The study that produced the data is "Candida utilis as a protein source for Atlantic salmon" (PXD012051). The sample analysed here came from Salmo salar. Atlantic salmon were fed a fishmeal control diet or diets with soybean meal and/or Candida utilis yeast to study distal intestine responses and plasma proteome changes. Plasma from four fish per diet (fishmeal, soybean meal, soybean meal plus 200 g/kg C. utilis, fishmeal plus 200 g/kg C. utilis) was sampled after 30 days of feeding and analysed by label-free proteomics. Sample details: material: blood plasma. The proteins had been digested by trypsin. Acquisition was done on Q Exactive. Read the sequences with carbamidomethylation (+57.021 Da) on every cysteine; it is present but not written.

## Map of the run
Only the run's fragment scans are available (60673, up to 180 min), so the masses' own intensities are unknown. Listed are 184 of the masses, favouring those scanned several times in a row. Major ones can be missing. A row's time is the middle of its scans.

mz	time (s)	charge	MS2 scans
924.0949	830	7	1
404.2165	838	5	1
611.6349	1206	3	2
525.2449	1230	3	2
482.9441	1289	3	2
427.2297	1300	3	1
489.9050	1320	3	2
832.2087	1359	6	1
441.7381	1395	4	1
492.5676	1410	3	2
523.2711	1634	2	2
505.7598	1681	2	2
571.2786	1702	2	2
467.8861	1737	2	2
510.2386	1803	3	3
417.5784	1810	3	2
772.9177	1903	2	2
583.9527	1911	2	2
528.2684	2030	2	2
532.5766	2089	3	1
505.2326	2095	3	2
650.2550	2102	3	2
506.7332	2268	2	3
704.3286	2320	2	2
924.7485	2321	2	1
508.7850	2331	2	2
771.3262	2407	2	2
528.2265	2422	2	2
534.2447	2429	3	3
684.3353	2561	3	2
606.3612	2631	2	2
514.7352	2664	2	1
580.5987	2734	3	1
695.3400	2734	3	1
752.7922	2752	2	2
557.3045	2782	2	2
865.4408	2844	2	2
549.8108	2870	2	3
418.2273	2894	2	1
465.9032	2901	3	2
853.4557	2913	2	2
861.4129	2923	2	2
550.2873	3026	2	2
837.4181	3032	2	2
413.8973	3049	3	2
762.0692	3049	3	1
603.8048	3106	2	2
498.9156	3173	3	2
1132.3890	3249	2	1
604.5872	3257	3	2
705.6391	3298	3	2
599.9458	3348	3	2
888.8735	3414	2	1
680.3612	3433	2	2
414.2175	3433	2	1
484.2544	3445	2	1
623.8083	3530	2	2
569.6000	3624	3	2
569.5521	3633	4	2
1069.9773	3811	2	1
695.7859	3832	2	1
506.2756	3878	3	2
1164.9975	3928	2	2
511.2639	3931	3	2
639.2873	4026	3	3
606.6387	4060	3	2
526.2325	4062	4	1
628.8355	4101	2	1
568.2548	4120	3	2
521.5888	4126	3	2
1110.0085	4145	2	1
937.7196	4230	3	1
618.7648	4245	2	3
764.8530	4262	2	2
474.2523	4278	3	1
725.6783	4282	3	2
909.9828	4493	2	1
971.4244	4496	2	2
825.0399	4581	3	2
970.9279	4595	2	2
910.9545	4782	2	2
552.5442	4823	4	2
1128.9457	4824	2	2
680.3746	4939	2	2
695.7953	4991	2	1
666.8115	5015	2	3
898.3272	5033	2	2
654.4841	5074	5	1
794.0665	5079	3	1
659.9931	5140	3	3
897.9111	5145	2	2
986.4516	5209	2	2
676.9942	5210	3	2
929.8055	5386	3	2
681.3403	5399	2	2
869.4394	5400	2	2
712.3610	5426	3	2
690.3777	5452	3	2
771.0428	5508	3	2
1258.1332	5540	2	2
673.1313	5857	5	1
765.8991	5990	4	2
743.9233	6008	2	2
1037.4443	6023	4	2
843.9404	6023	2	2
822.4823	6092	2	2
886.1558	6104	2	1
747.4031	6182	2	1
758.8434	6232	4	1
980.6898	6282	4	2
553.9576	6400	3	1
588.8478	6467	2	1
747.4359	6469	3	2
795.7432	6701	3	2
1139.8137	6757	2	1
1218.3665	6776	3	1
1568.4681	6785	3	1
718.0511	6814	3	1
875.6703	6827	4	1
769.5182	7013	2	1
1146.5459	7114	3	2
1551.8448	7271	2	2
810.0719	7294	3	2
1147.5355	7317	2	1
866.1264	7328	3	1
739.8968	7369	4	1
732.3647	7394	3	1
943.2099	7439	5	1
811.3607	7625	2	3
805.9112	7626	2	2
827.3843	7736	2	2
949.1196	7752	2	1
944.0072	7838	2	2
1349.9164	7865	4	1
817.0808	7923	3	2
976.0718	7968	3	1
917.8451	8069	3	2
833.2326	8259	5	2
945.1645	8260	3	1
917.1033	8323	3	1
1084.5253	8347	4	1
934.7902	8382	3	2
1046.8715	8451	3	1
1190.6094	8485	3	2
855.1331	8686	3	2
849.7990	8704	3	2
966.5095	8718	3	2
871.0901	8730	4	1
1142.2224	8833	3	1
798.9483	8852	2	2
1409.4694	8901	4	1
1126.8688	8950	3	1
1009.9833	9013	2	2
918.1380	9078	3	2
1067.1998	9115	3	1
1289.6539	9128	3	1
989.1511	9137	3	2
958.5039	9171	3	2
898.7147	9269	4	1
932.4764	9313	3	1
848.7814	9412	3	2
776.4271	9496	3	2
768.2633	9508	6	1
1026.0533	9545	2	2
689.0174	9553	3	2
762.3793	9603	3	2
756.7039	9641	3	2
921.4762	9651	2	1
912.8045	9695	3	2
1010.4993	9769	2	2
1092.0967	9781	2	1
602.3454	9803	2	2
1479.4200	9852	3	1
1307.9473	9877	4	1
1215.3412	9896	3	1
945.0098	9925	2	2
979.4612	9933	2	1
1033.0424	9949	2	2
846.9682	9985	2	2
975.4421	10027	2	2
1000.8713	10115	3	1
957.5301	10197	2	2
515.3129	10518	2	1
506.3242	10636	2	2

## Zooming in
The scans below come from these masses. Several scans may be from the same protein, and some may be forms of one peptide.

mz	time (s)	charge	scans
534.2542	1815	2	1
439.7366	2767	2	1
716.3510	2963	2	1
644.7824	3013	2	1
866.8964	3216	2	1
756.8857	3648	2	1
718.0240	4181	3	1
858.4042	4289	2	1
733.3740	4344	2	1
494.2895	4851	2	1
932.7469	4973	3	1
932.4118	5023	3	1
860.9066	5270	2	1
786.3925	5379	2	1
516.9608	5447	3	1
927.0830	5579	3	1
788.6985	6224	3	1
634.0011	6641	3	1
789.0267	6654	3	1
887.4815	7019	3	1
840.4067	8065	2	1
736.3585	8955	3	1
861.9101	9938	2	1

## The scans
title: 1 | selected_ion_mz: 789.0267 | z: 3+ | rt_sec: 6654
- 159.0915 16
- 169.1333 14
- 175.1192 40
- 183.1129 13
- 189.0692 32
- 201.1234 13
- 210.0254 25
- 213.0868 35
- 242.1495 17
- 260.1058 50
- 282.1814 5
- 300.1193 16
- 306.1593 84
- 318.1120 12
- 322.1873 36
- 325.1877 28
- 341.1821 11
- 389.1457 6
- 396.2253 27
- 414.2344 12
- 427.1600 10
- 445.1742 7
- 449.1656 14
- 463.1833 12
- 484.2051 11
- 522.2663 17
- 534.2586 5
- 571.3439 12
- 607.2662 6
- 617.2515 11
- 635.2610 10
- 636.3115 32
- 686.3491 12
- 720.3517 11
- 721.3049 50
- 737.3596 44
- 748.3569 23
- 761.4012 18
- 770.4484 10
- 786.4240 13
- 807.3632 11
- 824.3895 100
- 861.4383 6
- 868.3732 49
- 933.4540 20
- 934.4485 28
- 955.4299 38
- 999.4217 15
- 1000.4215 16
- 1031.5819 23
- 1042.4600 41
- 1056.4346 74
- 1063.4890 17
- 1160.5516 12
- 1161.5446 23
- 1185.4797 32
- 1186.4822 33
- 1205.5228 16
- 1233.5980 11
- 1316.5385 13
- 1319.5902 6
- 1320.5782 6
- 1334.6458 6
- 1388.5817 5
Shortlist: {"LN(deam)GEFSVISPDYSMSTNAEFR": "very likely"}
From: Apolipoprotein B-100 (LOC106571178, A0A1S3M854)
Explained peaks:
m/z 824.39: y7
m/z 737.36: y6
m/z 1042.46: y9
m/z 175.12: y1
m/z 955.43: y8
m/z 322.19: y2
m/z 636.31: y5
m/z 748.36: b7
m/z 522.27: y4
m/z 1205.52: y10
m/z 300.12: internal SPD
m/z 449.17: internal N(deam)GEF
m/z 201.12: a2
m/z 1160.55: b11
m/z 463.18: internal SPDY
m/z 807.36: y7-NH3
m/z 861.44: b8

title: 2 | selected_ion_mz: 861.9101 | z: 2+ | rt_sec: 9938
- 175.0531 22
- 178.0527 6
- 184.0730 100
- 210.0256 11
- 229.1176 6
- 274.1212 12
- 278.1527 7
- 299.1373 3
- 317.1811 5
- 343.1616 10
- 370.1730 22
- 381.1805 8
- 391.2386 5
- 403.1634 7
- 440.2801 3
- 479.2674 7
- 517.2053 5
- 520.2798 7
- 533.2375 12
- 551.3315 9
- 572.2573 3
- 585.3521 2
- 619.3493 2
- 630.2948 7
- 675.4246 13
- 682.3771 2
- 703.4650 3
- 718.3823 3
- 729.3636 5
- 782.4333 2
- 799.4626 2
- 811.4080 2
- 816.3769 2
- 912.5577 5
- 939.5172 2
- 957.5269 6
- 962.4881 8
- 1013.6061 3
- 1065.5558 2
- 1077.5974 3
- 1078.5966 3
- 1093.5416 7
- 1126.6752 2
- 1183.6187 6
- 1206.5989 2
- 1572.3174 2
Shortlist: {"(carb)-MVENIMDEVVEIMK": "very likely"}
From: Apolipoprotein B-100 (LOC106571178, A0A1S3M854)
Explained peaks:
m/z 175.05: b1
m/z 274.12: b2
m/z 343.16: internal VEN
m/z 962.49: y8
m/z 630.29: b5
m/z 403.16: b3
m/z 520.28: y4
m/z 278.15: y2
m/z 1093.54: y9
m/z 517.21: b4
m/z 391.24: y3
m/z 619.35: y5
m/z 1206.60: y10

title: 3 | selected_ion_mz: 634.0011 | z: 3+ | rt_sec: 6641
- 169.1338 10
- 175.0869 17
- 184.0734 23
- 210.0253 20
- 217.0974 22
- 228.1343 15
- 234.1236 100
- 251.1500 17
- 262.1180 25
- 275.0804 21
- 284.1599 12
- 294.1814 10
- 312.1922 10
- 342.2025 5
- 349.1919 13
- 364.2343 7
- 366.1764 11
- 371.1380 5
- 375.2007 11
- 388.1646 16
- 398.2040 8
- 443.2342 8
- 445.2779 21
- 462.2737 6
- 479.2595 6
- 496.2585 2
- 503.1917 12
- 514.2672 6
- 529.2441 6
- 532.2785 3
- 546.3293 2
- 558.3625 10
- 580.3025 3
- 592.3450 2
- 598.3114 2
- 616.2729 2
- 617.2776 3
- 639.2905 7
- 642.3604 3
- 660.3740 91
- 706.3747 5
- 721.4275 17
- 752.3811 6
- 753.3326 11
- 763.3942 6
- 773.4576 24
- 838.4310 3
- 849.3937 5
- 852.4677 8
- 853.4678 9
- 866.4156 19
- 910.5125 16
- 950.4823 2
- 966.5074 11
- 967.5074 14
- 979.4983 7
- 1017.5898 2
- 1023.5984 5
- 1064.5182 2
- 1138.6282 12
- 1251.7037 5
Shortlist: {"NFINCIDIHIPTLMAK": "near certain"}
From: Apolipoprotein B-100 (LOC106571178, A0A1S3M854)
Explained peaks:
m/z 234.12: a2
m/z 660.37: y6
m/z 262.12: b2
m/z 773.46: y7
m/z 275.08: internal NC
m/z 251.15: internal IH
m/z 388.16: internal INC
m/z 910.51: y8
m/z 228.13: internal IN
m/z 349.19: y3
m/z 1138.63: y10
m/z 503.19: internal NCID
m/z 375.20: b3
m/z 366.18: internal DIH
m/z 294.18: internal IPT-H2O
m/z 312.19: internal IPT
m/z 443.23: internal PTLM
m/z 364.23: internal IHI
m/z 462.27: y4
m/z 479.26: internal IDIH
m/z 514.27: internal PTLMA
m/z 763.39: y13²⁺
m/z 1023.60: y9
m/z 706.37: y12²⁺
m/z 342.20: internal IDI
m/z 1251.70: y11
m/z 642.36: y6-H2O

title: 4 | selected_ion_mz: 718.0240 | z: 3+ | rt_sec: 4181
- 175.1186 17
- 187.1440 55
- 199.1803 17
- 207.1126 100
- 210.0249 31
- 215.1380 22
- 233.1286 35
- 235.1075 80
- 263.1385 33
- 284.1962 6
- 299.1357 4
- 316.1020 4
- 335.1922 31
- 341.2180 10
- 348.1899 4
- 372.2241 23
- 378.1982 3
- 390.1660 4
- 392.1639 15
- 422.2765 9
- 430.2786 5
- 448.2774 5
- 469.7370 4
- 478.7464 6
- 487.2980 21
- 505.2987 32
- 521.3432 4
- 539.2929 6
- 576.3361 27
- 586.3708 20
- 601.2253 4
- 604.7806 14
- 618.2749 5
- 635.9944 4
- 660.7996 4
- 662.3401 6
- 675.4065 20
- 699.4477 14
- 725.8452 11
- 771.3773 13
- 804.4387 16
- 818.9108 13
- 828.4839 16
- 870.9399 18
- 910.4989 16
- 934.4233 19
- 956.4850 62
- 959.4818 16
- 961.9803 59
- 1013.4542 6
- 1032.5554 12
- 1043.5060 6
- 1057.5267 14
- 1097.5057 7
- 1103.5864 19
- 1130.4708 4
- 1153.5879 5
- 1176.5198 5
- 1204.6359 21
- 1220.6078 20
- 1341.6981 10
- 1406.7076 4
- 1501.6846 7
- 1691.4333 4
Shortlist: {"YALSQM(ox)THTADLEVAGLSTK": "near certain"}
From: Apolipoprotein B-100 (LOC106571178, A0A1S3M854)
Explained peaks:
m/z 207.11: a2
m/z 235.11: b2
m/z 505.30: y5
m/z 335.19: y3
m/z 576.34: y6
m/z 1204.64: y12
m/z 675.41: y7
m/z 1103.59: y11
m/z 804.44: y8
m/z 959.48: y18²⁺
m/z 1032.56: y10
m/z 1341.70: y13
m/z 341.22: internal VAGL
m/z 662.34: y13-H2O²⁺
m/z 618.27: b11²⁺
m/z 448.28: y4
m/z 348.19: b3

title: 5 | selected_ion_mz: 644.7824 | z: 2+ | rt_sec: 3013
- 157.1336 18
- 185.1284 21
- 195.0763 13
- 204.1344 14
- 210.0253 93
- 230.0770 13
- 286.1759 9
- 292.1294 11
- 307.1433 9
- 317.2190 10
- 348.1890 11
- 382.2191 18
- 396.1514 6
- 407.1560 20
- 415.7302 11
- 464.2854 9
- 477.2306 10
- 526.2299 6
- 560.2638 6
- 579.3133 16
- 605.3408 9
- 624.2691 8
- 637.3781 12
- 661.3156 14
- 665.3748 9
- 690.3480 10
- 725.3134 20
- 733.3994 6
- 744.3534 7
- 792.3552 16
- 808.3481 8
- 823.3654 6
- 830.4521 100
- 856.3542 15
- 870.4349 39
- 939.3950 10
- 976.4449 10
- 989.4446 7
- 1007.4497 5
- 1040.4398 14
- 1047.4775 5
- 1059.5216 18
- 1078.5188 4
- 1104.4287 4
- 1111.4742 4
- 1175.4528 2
Shortlist: {"IATM(ox)MTM(ox)ENSK": "near certain"}
From: Apolipoprotein B-100 (LOC106571178, A0A1S3M854)
Explained peaks:
m/z 185.13: b2
m/z 725.31: y6
m/z 157.13: a2
m/z 792.36: y7-CH4SO
m/z 856.35: y7
m/z 661.32: y6-CH4SO
m/z 1040.44: y9-CH4SO
m/z 348.19: y3
m/z 477.23: y4
m/z 939.40: y8-CH4SO
m/z 286.18: b3
m/z 624.27: y5
m/z 560.26: y5-CH4SO
m/z 1104.43: y9
m/z 1111.47: y10-CH4SO

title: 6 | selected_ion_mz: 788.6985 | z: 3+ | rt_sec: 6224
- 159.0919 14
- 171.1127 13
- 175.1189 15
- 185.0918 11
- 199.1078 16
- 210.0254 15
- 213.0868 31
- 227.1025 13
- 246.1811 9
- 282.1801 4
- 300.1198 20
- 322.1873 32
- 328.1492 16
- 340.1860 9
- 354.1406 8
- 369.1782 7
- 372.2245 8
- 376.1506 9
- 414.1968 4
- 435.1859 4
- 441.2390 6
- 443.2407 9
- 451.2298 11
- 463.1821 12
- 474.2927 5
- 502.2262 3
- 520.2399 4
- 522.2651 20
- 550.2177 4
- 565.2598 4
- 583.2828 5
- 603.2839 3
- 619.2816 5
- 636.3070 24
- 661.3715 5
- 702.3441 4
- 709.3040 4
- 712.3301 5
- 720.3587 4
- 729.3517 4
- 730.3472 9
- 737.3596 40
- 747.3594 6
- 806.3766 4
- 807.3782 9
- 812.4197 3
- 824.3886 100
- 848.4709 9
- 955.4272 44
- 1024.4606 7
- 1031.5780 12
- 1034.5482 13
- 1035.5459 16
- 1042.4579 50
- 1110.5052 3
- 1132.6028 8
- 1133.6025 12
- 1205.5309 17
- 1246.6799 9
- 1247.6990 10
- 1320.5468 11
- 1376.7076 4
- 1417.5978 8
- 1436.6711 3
Compared with scan 1, the neutral mass is about 0.98 Da lighter. Recurring here: that scan's y2, y4, y5, y6, y7, y8, y9 and y10. Moved by the same mass: that scan's b7 to 747.36.
Shortlist: {"LNGEFSVISPDYSMSTNAEFR": "near certain"}
From: Apolipoprotein B-100 (LOC106571178, A0A1S3M854)
Explained peaks:
m/z 824.39: y7
m/z 1042.46: y9
m/z 955.43: y8
m/z 737.36: y6
m/z 322.19: y2
m/z 213.09: internal PD
m/z 636.31: y5
m/z 300.12: internal SPD
m/z 522.27: y4
m/z 1205.53: y10
m/z 175.12: y1
m/z 463.18: internal SPDY
m/z 1320.55: y11
m/z 185.09: internal SP
m/z 451.23: y3
m/z 730.35: b7-NH3
m/z 376.15: internal PDY
m/z 1417.60: y12
m/z 1024.46: y9-H2O
m/z 369.18: y6²⁺
m/z 747.36: b7
m/z 619.28: y5-NH3
m/z 414.20: b4
m/z 806.38: y7-H2O
m/z 729.35: b7-H2O
m/z 709.30: y12²⁺

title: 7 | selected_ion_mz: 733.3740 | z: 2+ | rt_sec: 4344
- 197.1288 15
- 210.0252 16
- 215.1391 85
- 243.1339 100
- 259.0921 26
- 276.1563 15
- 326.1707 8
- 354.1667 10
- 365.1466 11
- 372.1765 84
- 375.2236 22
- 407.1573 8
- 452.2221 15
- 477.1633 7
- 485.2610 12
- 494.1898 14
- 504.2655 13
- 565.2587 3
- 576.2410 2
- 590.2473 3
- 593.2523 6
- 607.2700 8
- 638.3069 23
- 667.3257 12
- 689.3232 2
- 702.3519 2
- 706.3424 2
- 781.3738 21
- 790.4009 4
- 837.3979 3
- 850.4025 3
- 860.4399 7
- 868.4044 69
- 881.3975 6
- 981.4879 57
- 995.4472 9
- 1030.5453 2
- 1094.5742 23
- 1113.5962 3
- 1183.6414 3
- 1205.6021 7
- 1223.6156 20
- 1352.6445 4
Shortlist: {"IEEILSNYEVEK": "near certain"}
From: Apolipoprotein B-100 (LOC106571178, A0A1S3M854)
Explained peaks:
m/z 243.13: b2
m/z 215.14: a2
m/z 372.18: b3
m/z 868.40: y7
m/z 981.49: y8
m/z 259.09: internal EE
m/z 1094.57: y9
m/z 375.22: y3
m/z 781.37: y6
m/z 1223.62: y10
m/z 276.16: y2
m/z 494.19: internal SNYE
m/z 504.27: y4
m/z 667.33: y5
m/z 485.26: b4
m/z 365.15: internal SNY
m/z 354.17: b3-H2O
m/z 407.16: internal NYE
m/z 1205.60: y10-H2O

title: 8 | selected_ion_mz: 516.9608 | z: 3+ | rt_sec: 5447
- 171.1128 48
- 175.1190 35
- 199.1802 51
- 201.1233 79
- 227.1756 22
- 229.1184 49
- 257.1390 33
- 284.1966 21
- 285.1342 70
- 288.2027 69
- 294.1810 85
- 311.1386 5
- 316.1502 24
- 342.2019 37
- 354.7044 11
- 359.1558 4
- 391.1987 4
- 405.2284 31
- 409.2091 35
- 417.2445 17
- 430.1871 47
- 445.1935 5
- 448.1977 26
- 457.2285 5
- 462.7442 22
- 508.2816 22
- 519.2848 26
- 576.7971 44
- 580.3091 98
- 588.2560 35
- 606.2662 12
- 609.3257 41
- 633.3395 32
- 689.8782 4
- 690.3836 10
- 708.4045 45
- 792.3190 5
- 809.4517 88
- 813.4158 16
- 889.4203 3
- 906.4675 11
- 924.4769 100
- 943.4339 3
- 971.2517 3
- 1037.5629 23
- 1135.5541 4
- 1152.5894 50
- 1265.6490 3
Shortlist: {"GLLLDIDTKYEIR": "near certain"}
From: Apolipoprotein B-100 (LOC106571178, A0A1S3M854)
Explained peaks:
m/z 924.48: y7
m/z 580.31: y4
m/z 809.45: y6
m/z 201.12: internal LD-CO
m/z 288.20: y2
m/z 199.18: internal LL-CO
m/z 1152.59: y9
m/z 229.12: internal LD
m/z 171.11: b2
m/z 708.40: y5
m/z 576.80: y9²⁺
m/z 342.20: internal LLD
m/z 175.12: y1
m/z 633.34: y10²⁺
m/z 405.23: y6²⁺
m/z 519.28: y8²⁺
m/z 1037.56: y8
m/z 227.18: internal LL
m/z 462.74: y7²⁺
m/z 284.20: b3
m/z 417.24: y3
m/z 906.47: y7-H2O
m/z 354.70: y5²⁺
m/z 457.23: internal LDID
m/z 445.19: internal DIDT
m/z 689.88: y11²⁺
m/z 1135.55: y9-NH3

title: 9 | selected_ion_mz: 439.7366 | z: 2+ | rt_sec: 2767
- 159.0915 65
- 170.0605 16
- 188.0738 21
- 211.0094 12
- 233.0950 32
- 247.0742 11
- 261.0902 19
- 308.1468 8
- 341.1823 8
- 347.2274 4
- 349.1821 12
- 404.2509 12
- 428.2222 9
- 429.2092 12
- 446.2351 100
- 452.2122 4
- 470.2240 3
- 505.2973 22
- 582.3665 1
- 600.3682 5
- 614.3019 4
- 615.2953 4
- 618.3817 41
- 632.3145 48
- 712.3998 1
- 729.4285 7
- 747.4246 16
Shortlist: {"MELTGSLK": "near certain"}
From: Apolipoprotein B-100 (LOC106571178, A0A1S3M854)
Explained peaks:
m/z 618.38: y6
m/z 233.10: a2
m/z 505.30: y5
m/z 261.09: b2
m/z 747.42: y7
m/z 404.25: y4
m/z 600.37: y6-H2O
m/z 347.23: y3

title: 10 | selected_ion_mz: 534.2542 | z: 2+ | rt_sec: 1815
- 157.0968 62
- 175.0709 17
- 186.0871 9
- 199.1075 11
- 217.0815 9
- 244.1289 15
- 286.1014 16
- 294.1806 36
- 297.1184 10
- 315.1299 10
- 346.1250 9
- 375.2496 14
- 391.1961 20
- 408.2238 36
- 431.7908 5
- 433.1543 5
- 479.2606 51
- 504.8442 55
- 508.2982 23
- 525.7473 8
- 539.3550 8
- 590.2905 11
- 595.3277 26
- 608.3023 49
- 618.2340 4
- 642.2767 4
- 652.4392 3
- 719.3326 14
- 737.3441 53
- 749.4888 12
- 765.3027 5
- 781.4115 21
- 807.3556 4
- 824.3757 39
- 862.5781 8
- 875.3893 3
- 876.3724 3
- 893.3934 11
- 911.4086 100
Shortlist: {"GVSSEEANFK": "near certain"}
From: Apolipoprotein B-100 (LOC106571178, A0A1S3M854)
Explained peaks:
m/z 911.41: y8
m/z 157.10: b2
m/z 737.34: y6
m/z 479.26: y4
m/z 608.30: y5
m/z 824.38: y7
m/z 408.22: y3
m/z 294.18: y2
m/z 391.20: y3-NH3
m/z 175.07: internal SS
m/z 244.13: b3
m/z 719.33: y6-H2O
m/z 893.39: y8-H2O
m/z 590.29: y5-H2O
m/z 297.12: internal EAN-H2O
m/z 315.13: internal EAN
m/z 217.08: internal SE
m/z 186.09: internal AN
m/z 346.13: internal SEE
m/z 433.15: internal SSEE
m/z 642.28: b7-H2O
m/z 807.36: y7-NH3

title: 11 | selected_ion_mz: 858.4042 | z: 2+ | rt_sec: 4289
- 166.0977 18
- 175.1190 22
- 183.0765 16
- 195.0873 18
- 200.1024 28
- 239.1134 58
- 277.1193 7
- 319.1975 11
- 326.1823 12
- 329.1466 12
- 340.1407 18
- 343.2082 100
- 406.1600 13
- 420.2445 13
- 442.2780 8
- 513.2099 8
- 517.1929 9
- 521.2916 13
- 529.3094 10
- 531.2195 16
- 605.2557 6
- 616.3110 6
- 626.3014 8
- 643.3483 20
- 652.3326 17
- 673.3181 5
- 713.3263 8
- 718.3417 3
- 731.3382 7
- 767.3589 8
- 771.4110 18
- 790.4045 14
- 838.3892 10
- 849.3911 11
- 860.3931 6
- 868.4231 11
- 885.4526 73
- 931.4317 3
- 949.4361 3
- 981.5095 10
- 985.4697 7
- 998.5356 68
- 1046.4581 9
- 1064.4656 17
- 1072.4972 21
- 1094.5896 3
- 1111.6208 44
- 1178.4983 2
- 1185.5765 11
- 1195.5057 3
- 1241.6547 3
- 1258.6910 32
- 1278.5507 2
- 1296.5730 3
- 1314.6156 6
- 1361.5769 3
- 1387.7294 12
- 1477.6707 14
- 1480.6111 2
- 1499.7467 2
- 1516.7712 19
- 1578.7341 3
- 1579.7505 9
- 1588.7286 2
Shortlist: {"HTYEISFADMTTTAK": "near certain"}
From: Apolipoprotein B-100 (LOC106571178, A0A1S3M854)
Explained peaks:
m/z 239.11: b2
m/z 1072.50: y10
m/z 652.33: y6
m/z 1064.47: b9
m/z 531.22: b4
m/z 521.29: y5
m/z 420.24: y4
m/z 319.20: y3
m/z 1185.58: y11
m/z 849.39: prec-H2O²⁺
m/z 838.39: y8
m/z 1046.46: b9-H2O
m/z 767.36: y7
m/z 513.21: b4-H2O
m/z 713.33: b6-H2O
m/z 731.34: b6
m/z 985.47: y9
m/z 1314.62: y12
m/z 860.39: b7-H2O
m/z 1578.73: y14
m/z 931.43: b8-H2O
m/z 949.44: b8
m/z 1195.51: b10
m/z 1278.55: b11-H2O

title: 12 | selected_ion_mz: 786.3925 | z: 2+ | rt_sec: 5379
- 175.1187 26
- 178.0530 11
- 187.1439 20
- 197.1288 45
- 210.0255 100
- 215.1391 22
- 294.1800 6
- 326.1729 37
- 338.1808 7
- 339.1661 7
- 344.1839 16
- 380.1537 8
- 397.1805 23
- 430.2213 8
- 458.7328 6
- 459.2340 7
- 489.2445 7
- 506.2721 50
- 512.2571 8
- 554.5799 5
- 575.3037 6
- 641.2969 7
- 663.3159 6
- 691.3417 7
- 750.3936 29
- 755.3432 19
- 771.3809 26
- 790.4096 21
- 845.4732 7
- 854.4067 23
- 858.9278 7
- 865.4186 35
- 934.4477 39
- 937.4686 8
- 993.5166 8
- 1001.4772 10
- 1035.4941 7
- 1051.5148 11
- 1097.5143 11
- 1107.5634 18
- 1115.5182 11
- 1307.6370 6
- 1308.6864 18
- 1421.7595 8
Shortlist: {"ITEINFVNEAM(ox)FK": "near certain"}
From: Apolipoprotein B-100 (LOC106571178, A0A1S3M854)
Explained peaks:
m/z 197.13: b2-H2O
m/z 326.17: b3-H2O
m/z 854.41: y7
m/z 215.14: b2
m/z 790.41: y7-CH4SO
m/z 187.14: a2
m/z 755.34: y6
m/z 344.18: b3
m/z 1115.52: y9
m/z 1097.51: y9-H2O
m/z 1051.51: y9-CH4SO
m/z 1001.48: y8
m/z 512.26: y4
m/z 691.34: y6-CH4SO
m/z 641.30: y5
m/z 294.18: y2

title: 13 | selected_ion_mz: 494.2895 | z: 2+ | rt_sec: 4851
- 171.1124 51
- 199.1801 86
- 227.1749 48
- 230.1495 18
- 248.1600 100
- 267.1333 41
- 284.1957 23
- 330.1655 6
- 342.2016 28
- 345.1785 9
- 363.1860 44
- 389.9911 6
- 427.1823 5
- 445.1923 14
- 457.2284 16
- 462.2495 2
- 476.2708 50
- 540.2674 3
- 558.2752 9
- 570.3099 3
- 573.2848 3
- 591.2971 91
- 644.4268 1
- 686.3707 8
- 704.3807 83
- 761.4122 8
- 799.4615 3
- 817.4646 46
Compared with scan 8, the neutral mass is about 561.30 Da lighter. The peaks in common include that scan's b2 and b3. Moved by the same mass: that scan's y6 to 248.16 (y2 here), y7 to 363.19 (y3 here), y8 to 476.27 (y4 here), y9 to 591.30 (y5 here).
Shortlist: {"GLLLDIDTK": "near certain"}
From: Apolipoprotein B-100 (LOC106571178, A0A1S3M854)
Explained peaks:
m/z 248.16: y2
m/z 591.30: y5
m/z 199.18: internal LL-CO
m/z 704.38: y6
m/z 171.11: b2
m/z 476.27: y4
m/z 227.17: internal LL
m/z 817.46: y7
m/z 363.19: y3
m/z 342.20: internal LLD
m/z 284.20: b3
m/z 230.15: y2-H2O
m/z 457.23: internal LDID
m/z 445.19: internal DIDT
m/z 345.18: y3-H2O
m/z 686.37: y6-H2O
m/z 330.17: internal IDT
m/z 573.28: y5-H2O
m/z 799.46: y7-H2O

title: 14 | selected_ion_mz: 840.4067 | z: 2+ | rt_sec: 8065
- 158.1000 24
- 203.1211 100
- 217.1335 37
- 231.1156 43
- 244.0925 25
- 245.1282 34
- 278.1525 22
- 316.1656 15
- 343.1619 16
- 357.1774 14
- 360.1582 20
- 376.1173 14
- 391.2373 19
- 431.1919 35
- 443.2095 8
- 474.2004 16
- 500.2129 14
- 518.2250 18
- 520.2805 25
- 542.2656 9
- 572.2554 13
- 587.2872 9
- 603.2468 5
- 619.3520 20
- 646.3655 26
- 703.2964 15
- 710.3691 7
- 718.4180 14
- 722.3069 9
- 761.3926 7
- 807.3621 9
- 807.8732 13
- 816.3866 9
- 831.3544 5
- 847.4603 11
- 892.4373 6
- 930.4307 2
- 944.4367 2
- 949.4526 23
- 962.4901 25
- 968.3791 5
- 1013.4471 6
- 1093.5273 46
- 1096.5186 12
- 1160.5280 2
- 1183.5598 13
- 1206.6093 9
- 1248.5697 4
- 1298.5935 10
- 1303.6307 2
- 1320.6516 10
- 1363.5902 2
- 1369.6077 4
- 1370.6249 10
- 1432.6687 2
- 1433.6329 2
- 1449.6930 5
Relative to scan 2, the neutral mass is about 43.01 Da lighter. Recurring here: scan 2's y2, y3, y4, y5, y8, y9 and y10. Shifted by that mass: scan 2's b2 to 231.12, b3 to 360.16, b4 to 474.20, b5 to 587.29.
Shortlist: {"MVENIMDEVVEIMK": "near certain"}
From: Apolipoprotein B-100 (LOC106571178, A0A1S3M854)
Explained peaks:
m/z 203.12: a2
m/z 1093.53: y9
m/z 231.12: b2
m/z 520.28: y4
m/z 962.49: y8
m/z 244.09: internal EN
m/z 278.15: y2
m/z 619.35: y5
m/z 360.16: b3
m/z 391.24: y3
m/z 474.20: b4
m/z 343.16: internal VEN
m/z 376.12: internal MDE
m/z 718.42: y6
m/z 357.18: internal ENI
m/z 847.46: y7
m/z 1320.65: y11
m/z 1206.61: y10
m/z 587.29: b5
m/z 1449.69: y12
m/z 1432.67: y12-NH3
m/z 1303.63: y11-NH3
m/z 1160.53: b10

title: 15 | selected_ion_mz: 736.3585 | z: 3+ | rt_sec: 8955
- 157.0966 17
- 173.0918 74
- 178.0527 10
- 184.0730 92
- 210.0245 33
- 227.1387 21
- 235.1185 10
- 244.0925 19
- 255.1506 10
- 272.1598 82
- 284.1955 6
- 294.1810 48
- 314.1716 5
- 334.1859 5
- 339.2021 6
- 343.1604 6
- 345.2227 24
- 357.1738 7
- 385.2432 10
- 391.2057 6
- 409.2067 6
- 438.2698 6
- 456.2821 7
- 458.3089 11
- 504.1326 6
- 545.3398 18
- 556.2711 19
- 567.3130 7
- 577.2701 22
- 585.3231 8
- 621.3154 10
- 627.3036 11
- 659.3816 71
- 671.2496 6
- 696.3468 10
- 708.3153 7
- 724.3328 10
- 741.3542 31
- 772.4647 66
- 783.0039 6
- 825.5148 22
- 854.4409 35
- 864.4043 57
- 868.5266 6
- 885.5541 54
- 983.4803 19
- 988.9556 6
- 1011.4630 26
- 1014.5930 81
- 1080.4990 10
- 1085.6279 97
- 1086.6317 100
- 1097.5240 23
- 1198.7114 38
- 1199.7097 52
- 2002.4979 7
Shortlist: {"(carb)-IMPHVNEFVNELNAFDFK": "likely"}
From: Apolipoprotein B-100 (LOC106571178, A0A1S3M854), if the peptide is right
Explained peaks:
m/z 864.40: b7
m/z 294.18: y2
m/z 854.44: y7
m/z 741.35: y6
m/z 1011.46: b8
m/z 1097.52: y9
m/z 577.27: internal PHVNE
m/z 983.48: y8
m/z 556.27: y4
m/z 157.10: b1
m/z 627.30: y5
m/z 724.33: y6-NH3
m/z 1080.50: y9-NH3
m/z 621.32: b5
m/z 357.17: internal NEL
m/z 409.21: y3
m/z 343.16: internal VNE
m/z 334.19: internal PHV

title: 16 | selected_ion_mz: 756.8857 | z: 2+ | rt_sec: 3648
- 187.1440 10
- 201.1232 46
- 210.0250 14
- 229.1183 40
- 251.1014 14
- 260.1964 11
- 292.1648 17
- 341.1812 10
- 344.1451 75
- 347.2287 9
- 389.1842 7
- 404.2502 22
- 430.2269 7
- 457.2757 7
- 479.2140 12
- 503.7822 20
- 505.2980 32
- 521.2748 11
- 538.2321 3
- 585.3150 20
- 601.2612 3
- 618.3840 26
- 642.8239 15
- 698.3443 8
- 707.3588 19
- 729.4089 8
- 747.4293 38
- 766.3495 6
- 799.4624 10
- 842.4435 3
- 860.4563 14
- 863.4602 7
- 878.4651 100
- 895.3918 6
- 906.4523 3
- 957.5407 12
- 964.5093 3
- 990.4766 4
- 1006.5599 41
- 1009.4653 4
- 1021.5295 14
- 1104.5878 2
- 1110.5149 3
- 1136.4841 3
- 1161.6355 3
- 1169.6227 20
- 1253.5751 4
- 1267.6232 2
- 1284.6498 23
Compared with scan 9, the neutral mass is about 634.30 Da heavier. Recurring here: scan 9's y3, y4, y5, y6 and y7. Shifted by that mass: that scan's b2 to 895.39 (b7 here).
Shortlist: {"VEDYKMELTGSLK": "near certain"}
From: Apolipoprotein B-100 (LOC106571178, A0A1S3M854)
Explained peaks:
m/z 878.47: y8
m/z 344.15: b3
m/z 201.12: a2
m/z 1006.56: y9
m/z 229.12: b2
m/z 747.43: y7
m/z 505.30: y5
m/z 618.38: y6
m/z 1284.65: y11
m/z 404.25: y4
m/z 585.32: y10²⁺
m/z 1169.62: y10
m/z 503.78: y9²⁺
m/z 292.16: internal YK
m/z 642.82: y11²⁺
m/z 860.46: y8-H2O
m/z 260.20: y2
m/z 347.23: y3
m/z 729.41: y7-H2O
m/z 698.34: y12-H2O²⁺
m/z 389.18: internal KME
m/z 766.35: b6
m/z 895.39: b7
m/z 1253.58: b11
m/z 538.23: internal DYKM
m/z 1267.62: y11-NH3

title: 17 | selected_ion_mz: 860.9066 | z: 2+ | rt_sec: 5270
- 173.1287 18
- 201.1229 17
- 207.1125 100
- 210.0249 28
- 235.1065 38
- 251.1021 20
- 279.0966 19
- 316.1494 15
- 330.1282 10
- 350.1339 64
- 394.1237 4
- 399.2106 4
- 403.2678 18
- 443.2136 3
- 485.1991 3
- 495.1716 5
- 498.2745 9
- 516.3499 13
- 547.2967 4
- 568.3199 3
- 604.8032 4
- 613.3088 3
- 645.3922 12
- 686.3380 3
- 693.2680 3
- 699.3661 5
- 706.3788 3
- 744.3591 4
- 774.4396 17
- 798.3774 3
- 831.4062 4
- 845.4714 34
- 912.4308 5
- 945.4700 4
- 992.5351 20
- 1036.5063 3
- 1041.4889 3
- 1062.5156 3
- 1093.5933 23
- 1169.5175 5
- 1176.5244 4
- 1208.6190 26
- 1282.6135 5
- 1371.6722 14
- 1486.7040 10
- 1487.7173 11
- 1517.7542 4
Shortlist: {"SFDYDTFAEELKQK": "near certain"}
From: Apolipoprotein B-100 (LOC106571178, A0A1S3M854)
Explained peaks:
m/z 207.11: a2
m/z 350.13: b3
m/z 235.11: b2
m/z 845.47: y7
m/z 1208.62: y10
m/z 1093.59: y9
m/z 251.10: internal DY-CO
m/z 992.54: y8
m/z 279.10: internal DY
m/z 403.27: y3
m/z 774.44: y6
m/z 1371.67: y11
m/z 516.35: y4
m/z 645.39: y5
m/z 1487.72: y12 iso1
m/z 330.13: internal AEE
m/z 1486.70: y12
m/z 495.17: internal DYDT
m/z 394.12: internal DYD
m/z 547.30: y9²⁺
m/z 604.80: y10²⁺
m/z 443.21: internal AEEL
m/z 686.34: y11²⁺

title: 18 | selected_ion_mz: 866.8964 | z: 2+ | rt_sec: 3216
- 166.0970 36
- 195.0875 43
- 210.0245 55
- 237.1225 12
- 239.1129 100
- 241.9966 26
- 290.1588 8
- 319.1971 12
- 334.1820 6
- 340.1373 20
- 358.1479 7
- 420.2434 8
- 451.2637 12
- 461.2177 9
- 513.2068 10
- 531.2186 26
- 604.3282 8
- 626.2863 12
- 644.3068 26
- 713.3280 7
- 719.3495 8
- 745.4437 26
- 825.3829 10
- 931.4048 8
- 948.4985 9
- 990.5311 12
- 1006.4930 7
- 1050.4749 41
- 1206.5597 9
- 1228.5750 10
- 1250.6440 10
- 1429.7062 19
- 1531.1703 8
Shortlist: {"HTYEISFADM(ox)TTTAK isolated at M+1": "very likely"}
From: Apolipoprotein B-100 (LOC106571178, A0A1S3M854)
Explained peaks:
m/z 239.11: b2
m/z 531.22: b4
m/z 644.31: b5
m/z 626.29: b5-H2O
m/z 319.20: y3
m/z 513.21: b4-H2O
m/z 604.33: y6-CH4SO
m/z 420.24: y4
m/z 713.33: b6-H2O

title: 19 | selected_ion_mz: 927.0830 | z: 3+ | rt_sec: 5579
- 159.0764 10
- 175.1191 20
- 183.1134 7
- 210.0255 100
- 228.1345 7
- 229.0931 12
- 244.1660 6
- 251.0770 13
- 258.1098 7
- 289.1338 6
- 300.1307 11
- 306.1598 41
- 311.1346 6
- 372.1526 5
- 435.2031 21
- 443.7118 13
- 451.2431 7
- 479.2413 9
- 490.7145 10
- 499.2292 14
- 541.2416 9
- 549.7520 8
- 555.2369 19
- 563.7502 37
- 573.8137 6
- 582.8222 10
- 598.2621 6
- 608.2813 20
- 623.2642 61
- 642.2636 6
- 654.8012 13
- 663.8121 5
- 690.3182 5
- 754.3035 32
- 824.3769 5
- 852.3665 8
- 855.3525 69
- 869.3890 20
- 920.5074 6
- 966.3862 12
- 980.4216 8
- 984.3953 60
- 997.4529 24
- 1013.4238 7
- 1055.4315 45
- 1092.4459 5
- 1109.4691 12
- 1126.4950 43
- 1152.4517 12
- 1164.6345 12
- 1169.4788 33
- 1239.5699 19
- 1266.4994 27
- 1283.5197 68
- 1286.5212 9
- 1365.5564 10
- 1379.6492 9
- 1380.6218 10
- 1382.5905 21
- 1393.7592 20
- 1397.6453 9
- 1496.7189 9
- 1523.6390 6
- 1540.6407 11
Shortlist: {"LNNHEFNQELSAVNNAETMGMEMR": "near certain"}
From: Apolipoprotein B-100 (LOC106571178, A0A1S3M854)
Explained peaks:
m/z 855.35: y7
m/z 1283.52: y11
m/z 623.26: y5
m/z 984.40: y8
m/z 1055.43: y9
m/z 1126.50: b9
m/z 306.16: y2
m/z 563.75: b9²⁺
m/z 1169.48: y10
m/z 754.30: y6
m/z 1266.50: y11-NH3
m/z 997.45: b8
m/z 1382.59: y12
m/z 435.20: y3
m/z 608.28: b5
m/z 175.12: y1
m/z 869.39: b7
m/z 555.24: b9-NH3²⁺
m/z 1239.57: b10
m/z 499.23: b8²⁺
m/z 654.80: b11-H2O²⁺
m/z 229.09: internal NN
m/z 1152.45: y10-NH3
m/z 1109.47: b9-NH3
m/z 966.39: y8-H2O
m/z 300.13: internal NNA
m/z 1380.62: b12-NH3
m/z 1365.56: y12-NH3
m/z 159.08: internal SA
m/z 490.71: b8-NH3²⁺
m/z 1496.72: b13
m/z 479.24: b4
m/z 1397.65: b12
m/z 1379.65: b12-H2O
m/z 980.42: b8-NH3
m/z 852.37: b7-NH3
m/z 258.11: internal QE
m/z 228.13: b2
m/z 451.24: a4
m/z 1523.64: y14-NH3
m/z 642.26: y11²⁺
m/z 289.13: y2-NH3
m/z 372.15: internal NQE
m/z 663.81: b11²⁺
m/z 690.32: b12-H2O²⁺

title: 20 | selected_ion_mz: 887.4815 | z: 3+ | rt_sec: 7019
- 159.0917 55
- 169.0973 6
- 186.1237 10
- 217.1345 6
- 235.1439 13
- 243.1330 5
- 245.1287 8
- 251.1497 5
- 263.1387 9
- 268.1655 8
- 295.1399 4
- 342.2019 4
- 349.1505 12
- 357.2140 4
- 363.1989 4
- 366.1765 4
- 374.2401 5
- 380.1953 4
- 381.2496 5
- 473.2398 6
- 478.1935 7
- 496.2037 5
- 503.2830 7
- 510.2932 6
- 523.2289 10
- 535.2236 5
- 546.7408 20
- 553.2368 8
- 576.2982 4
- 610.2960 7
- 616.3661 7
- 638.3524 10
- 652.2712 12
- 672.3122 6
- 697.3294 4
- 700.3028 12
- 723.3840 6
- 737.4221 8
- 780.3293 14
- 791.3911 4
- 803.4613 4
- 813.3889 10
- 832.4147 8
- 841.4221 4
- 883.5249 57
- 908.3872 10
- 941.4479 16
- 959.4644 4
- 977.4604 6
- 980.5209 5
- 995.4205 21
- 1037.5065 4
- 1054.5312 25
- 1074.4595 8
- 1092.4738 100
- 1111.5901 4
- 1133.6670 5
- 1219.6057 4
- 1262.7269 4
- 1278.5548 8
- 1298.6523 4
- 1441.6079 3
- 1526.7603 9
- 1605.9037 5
Shortlist: {"NVDSHFIQLPFVEHLPAVIEQVK isolated at M+1": "near certain"}
From: Apolipoprotein B-100 (LOC106571178, A0A1S3M854)
Explained peaks:
m/z 883.52: y8
m/z 1054.53: b9
m/z 941.45: b8
m/z 700.30: b6
m/z 813.39: b7
m/z 638.35: internal PAVIEQ
m/z 186.12: a2
m/z 1526.76: b13
m/z 832.41: b14²⁺
m/z 268.17: internal PAV
m/z 553.24: b5
m/z 503.28: y4
m/z 610.30: internal PFVEH
m/z 616.37: y5
m/z 723.38: internal PFVEHL
m/z 672.31: a6
m/z 473.24: internal PFVE
m/z 510.29: internal PAVIE
m/z 1133.67: y10
m/z 381.25: internal LPAV
m/z 535.22: b5-H2O
m/z 374.24: y3
m/z 1605.90: y14
m/z 380.20: internal EHL
m/z 1298.65: b11
m/z 1037.51: b9-NH3
m/z 357.21: y3-NH3
m/z 342.20: internal VIE
m/z 803.46: y14²⁺
m/z 576.30: b10²⁺
m/z 366.18: internal VEH

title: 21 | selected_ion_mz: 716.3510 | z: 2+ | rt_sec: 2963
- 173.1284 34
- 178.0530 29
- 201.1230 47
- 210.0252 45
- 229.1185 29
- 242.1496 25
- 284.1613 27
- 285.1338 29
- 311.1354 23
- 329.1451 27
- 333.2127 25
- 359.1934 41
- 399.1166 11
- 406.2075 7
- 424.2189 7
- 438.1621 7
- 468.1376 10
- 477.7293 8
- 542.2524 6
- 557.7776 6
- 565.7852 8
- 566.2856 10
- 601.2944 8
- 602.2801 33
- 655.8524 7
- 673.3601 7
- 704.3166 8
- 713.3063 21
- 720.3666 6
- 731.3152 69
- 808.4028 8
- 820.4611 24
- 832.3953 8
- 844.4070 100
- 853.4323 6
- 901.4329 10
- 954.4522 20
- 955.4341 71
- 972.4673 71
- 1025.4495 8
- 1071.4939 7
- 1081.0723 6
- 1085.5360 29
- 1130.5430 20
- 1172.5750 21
Shortlist: {"ASTSLQLEN(-nh3)GDSVK": "likely"}
From: Apolipoprotein B-100 (LOC106571178, A0A1S3M854), if the peptide is right
Explained peaks:
m/z 844.41: y8
m/z 972.47: y9
m/z 955.43: y9-NH3
m/z 731.32: y7
m/z 201.12: internal SL
m/z 173.13: internal SL-CO
m/z 602.28: y6
m/z 1085.54: y10
m/z 329.15: b4-H2O
m/z 333.21: y3
m/z 242.15: internal LQ
m/z 713.31: y7-H2O
m/z 1172.58: y11
m/z 954.45: y9-H2O
m/z 399.12: internal EN(-nh3)GD
m/z 477.73: y9-H2O²⁺

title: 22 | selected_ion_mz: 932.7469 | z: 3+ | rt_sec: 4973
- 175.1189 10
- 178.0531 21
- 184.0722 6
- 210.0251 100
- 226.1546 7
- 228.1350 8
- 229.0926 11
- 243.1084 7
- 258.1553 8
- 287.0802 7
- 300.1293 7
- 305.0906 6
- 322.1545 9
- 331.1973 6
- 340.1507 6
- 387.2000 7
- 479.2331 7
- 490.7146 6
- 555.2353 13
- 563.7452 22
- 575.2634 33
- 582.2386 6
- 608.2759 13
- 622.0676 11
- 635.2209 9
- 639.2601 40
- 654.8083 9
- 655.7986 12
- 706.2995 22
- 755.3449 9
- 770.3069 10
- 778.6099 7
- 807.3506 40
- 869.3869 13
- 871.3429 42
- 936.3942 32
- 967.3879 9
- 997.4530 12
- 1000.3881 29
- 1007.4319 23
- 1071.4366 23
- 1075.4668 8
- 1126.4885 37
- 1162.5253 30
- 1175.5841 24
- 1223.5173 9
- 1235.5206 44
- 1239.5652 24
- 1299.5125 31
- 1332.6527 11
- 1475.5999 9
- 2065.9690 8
Shortlist: {"LNNHEFNQELSAVNNAETMGMEM(ox)R isolated at M+1": "very likely", "LNNHEFNQELSAVNNAETMGM(ox)EMR isolated at M+1": "long shot"}
Same sequence; the site is what is uncertain.
From: Apolipoprotein B-100 (LOC106571178, A0A1S3M854)
Explained peaks under the best match:
m/z 1235.52: y11-CH4SO
m/z 871.34: y7
m/z 807.35: y7-CH4SO
m/z 639.26: y5
m/z 1126.49: b9
m/z 575.26: y5-CH4SO
m/z 936.39: y8-CH4SO
m/z 1299.51: y11
m/z 1000.39: y8
m/z 1239.57: b10
m/z 1071.44: y9
m/z 1007.43: y9-CH4SO
m/z 563.75: b9²⁺
m/z 706.30: y6-CH4SO
m/z 608.28: b5
m/z 555.24: b9-NH3²⁺
m/z 869.39: b7
m/z 997.45: b8
m/z 229.09: internal NN
m/z 175.12: y1
m/z 770.31: y6
m/z 755.34: b6
m/z 654.81: b11-H2O²⁺
m/z 322.15: y2
m/z 258.16: y2-CH4SO
m/z 228.14: b2
m/z 243.11: internal NQ
m/z 479.23: b4
m/z 387.20: y3-CH4SO
m/z 300.13: internal NNA
m/z 582.24: y4
m/z 490.71: b8-NH3²⁺

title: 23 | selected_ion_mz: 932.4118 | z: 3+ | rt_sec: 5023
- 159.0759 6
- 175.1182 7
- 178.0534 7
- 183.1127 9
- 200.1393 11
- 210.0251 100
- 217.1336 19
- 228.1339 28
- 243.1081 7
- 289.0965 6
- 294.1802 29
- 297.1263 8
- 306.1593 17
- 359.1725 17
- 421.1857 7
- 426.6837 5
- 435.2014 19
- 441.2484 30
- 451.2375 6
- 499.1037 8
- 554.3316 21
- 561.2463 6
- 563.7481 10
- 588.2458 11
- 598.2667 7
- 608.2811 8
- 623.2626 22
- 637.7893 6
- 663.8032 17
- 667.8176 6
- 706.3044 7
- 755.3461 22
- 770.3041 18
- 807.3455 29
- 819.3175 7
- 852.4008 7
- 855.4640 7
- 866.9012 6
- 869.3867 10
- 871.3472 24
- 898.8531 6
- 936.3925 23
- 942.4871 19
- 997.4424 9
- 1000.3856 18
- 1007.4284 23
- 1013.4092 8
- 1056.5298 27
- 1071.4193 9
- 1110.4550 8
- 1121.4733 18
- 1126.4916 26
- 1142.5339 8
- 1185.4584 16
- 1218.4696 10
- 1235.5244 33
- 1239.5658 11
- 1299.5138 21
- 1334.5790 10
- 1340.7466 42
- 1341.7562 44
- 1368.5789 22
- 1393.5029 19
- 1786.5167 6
Against scan 19, this peptide measures about 15.99 Da heavier. The peaks in common include that scan's b9, b9²⁺, b10, b11²⁺, y1, y2, y3 and y5. Shifted by that mass: that scan's y6 to 770.30, y7 to 871.35, y8 to 1000.39, y9 to 1071.42, y10 to 1185.46.
Shortlist: {"LNNHEFNQELSAVNNAETM(ox)GMEMR": "near certain"}
From: Apolipoprotein B-100 (LOC106571178, A0A1S3M854)
Explained peaks:
m/z 807.35: y7-CH4SO
m/z 228.13: b2
m/z 1126.49: b9
m/z 871.35: y7
m/z 936.39: y8-CH4SO
m/z 1007.43: y9-CH4SO
m/z 623.26: y5
m/z 755.35: b6
m/z 1299.51: y11
m/z 435.20: y3
m/z 770.30: y6
m/z 1000.39: y8
m/z 1121.47: y10-CH4SO
m/z 306.16: y2
m/z 663.80: b11²⁺
m/z 1185.46: y10
m/z 200.14: a2
m/z 1239.57: b10
m/z 563.75: b9²⁺
m/z 869.39: b7
m/z 1334.58: y12-CH4SO
m/z 1071.42: y9
m/z 997.44: b8
m/z 608.28: b5
m/z 706.30: y6-CH4SO
m/z 175.12: y1
m/z 426.68: b7-NH3²⁺

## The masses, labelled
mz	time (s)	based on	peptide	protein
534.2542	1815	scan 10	GVSSEEANFK	Apolipoprotein B-100 (A0A1S3M854)
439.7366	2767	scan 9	MELTGSLK	Apolipoprotein B-100 (A0A1S3M854)
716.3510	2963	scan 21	ASTSLQLEN(-nh3)GDSVK (uncertain)	Apolipoprotein B-100 (A0A1S3M854), if the peptide is right
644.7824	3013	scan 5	IATM(ox)MTM(ox)ENSK	Apolipoprotein B-100 (A0A1S3M854)
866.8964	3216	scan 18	HTYEISFADM(ox)TTTAK isolated at M+1	Apolipoprotein B-100 (A0A1S3M854)
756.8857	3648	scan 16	VEDYKMELTGSLK	Apolipoprotein B-100 (A0A1S3M854)
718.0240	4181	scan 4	YALSQM(ox)THTADLEVAGLSTK	Apolipoprotein B-100 (A0A1S3M854)
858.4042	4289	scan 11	HTYEISFADMTTTAK	Apolipoprotein B-100 (A0A1S3M854)
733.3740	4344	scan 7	IEEILSNYEVEK	Apolipoprotein B-100 (A0A1S3M854)
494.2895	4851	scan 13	GLLLDIDTK	Apolipoprotein B-100 (A0A1S3M854)
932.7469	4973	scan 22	LNNHEFNQELSAVNNAETMGMEM(ox)R isolated at M+1 (site uncertain)	Apolipoprotein B-100 (A0A1S3M854)
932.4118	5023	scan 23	LNNHEFNQELSAVNNAETM(ox)GMEMR	Apolipoprotein B-100 (A0A1S3M854)
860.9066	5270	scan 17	SFDYDTFAEELKQK	Apolipoprotein B-100 (A0A1S3M854)
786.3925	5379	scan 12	ITEINFVNEAM(ox)FK	Apolipoprotein B-100 (A0A1S3M854)
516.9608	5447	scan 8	GLLLDIDTKYEIR	Apolipoprotein B-100 (A0A1S3M854)
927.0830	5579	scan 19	LNNHEFNQELSAVNNAETMGMEMR	Apolipoprotein B-100 (A0A1S3M854)
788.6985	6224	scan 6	LNGEFSVISPDYSMSTNAEFR	Apolipoprotein B-100 (A0A1S3M854)
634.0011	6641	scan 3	NFINCIDIHIPTLMAK	Apolipoprotein B-100 (A0A1S3M854)
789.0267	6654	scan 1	LN(deam)GEFSVISPDYSMSTNAEFR	Apolipoprotein B-100 (A0A1S3M854)
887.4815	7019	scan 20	NVDSHFIQLPFVEHLPAVIEQVK isolated at M+1	Apolipoprotein B-100 (A0A1S3M854)
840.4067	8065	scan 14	MVENIMDEVVEIMK	Apolipoprotein B-100 (A0A1S3M854)
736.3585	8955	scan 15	(carb)-IMPHVNEFVNELNAFDFK (uncertain)	Apolipoprotein B-100 (A0A1S3M854), if the peptide is right
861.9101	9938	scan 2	(carb)-MVENIMDEVVEIMK	Apolipoprotein B-100 (A0A1S3M854)

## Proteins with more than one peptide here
- Scans 1, 2, 3, 4, 5, 6, 7, 8, 9, 10, 11, 12, 13, 14, 16, 17, 18, 19, 20, 22 and 23: 16 peptides of Apolipoprotein B-100 (LOC106571178, A0A1S3M854). These scans cover residues 1784-1834, 1841-1860, 1969-1992, 2020-2066, 2094-2109, 2146-2171, 2234-2247 and 2260-2280 of its 3313 residues. Scans 15 and 21 may belong here too.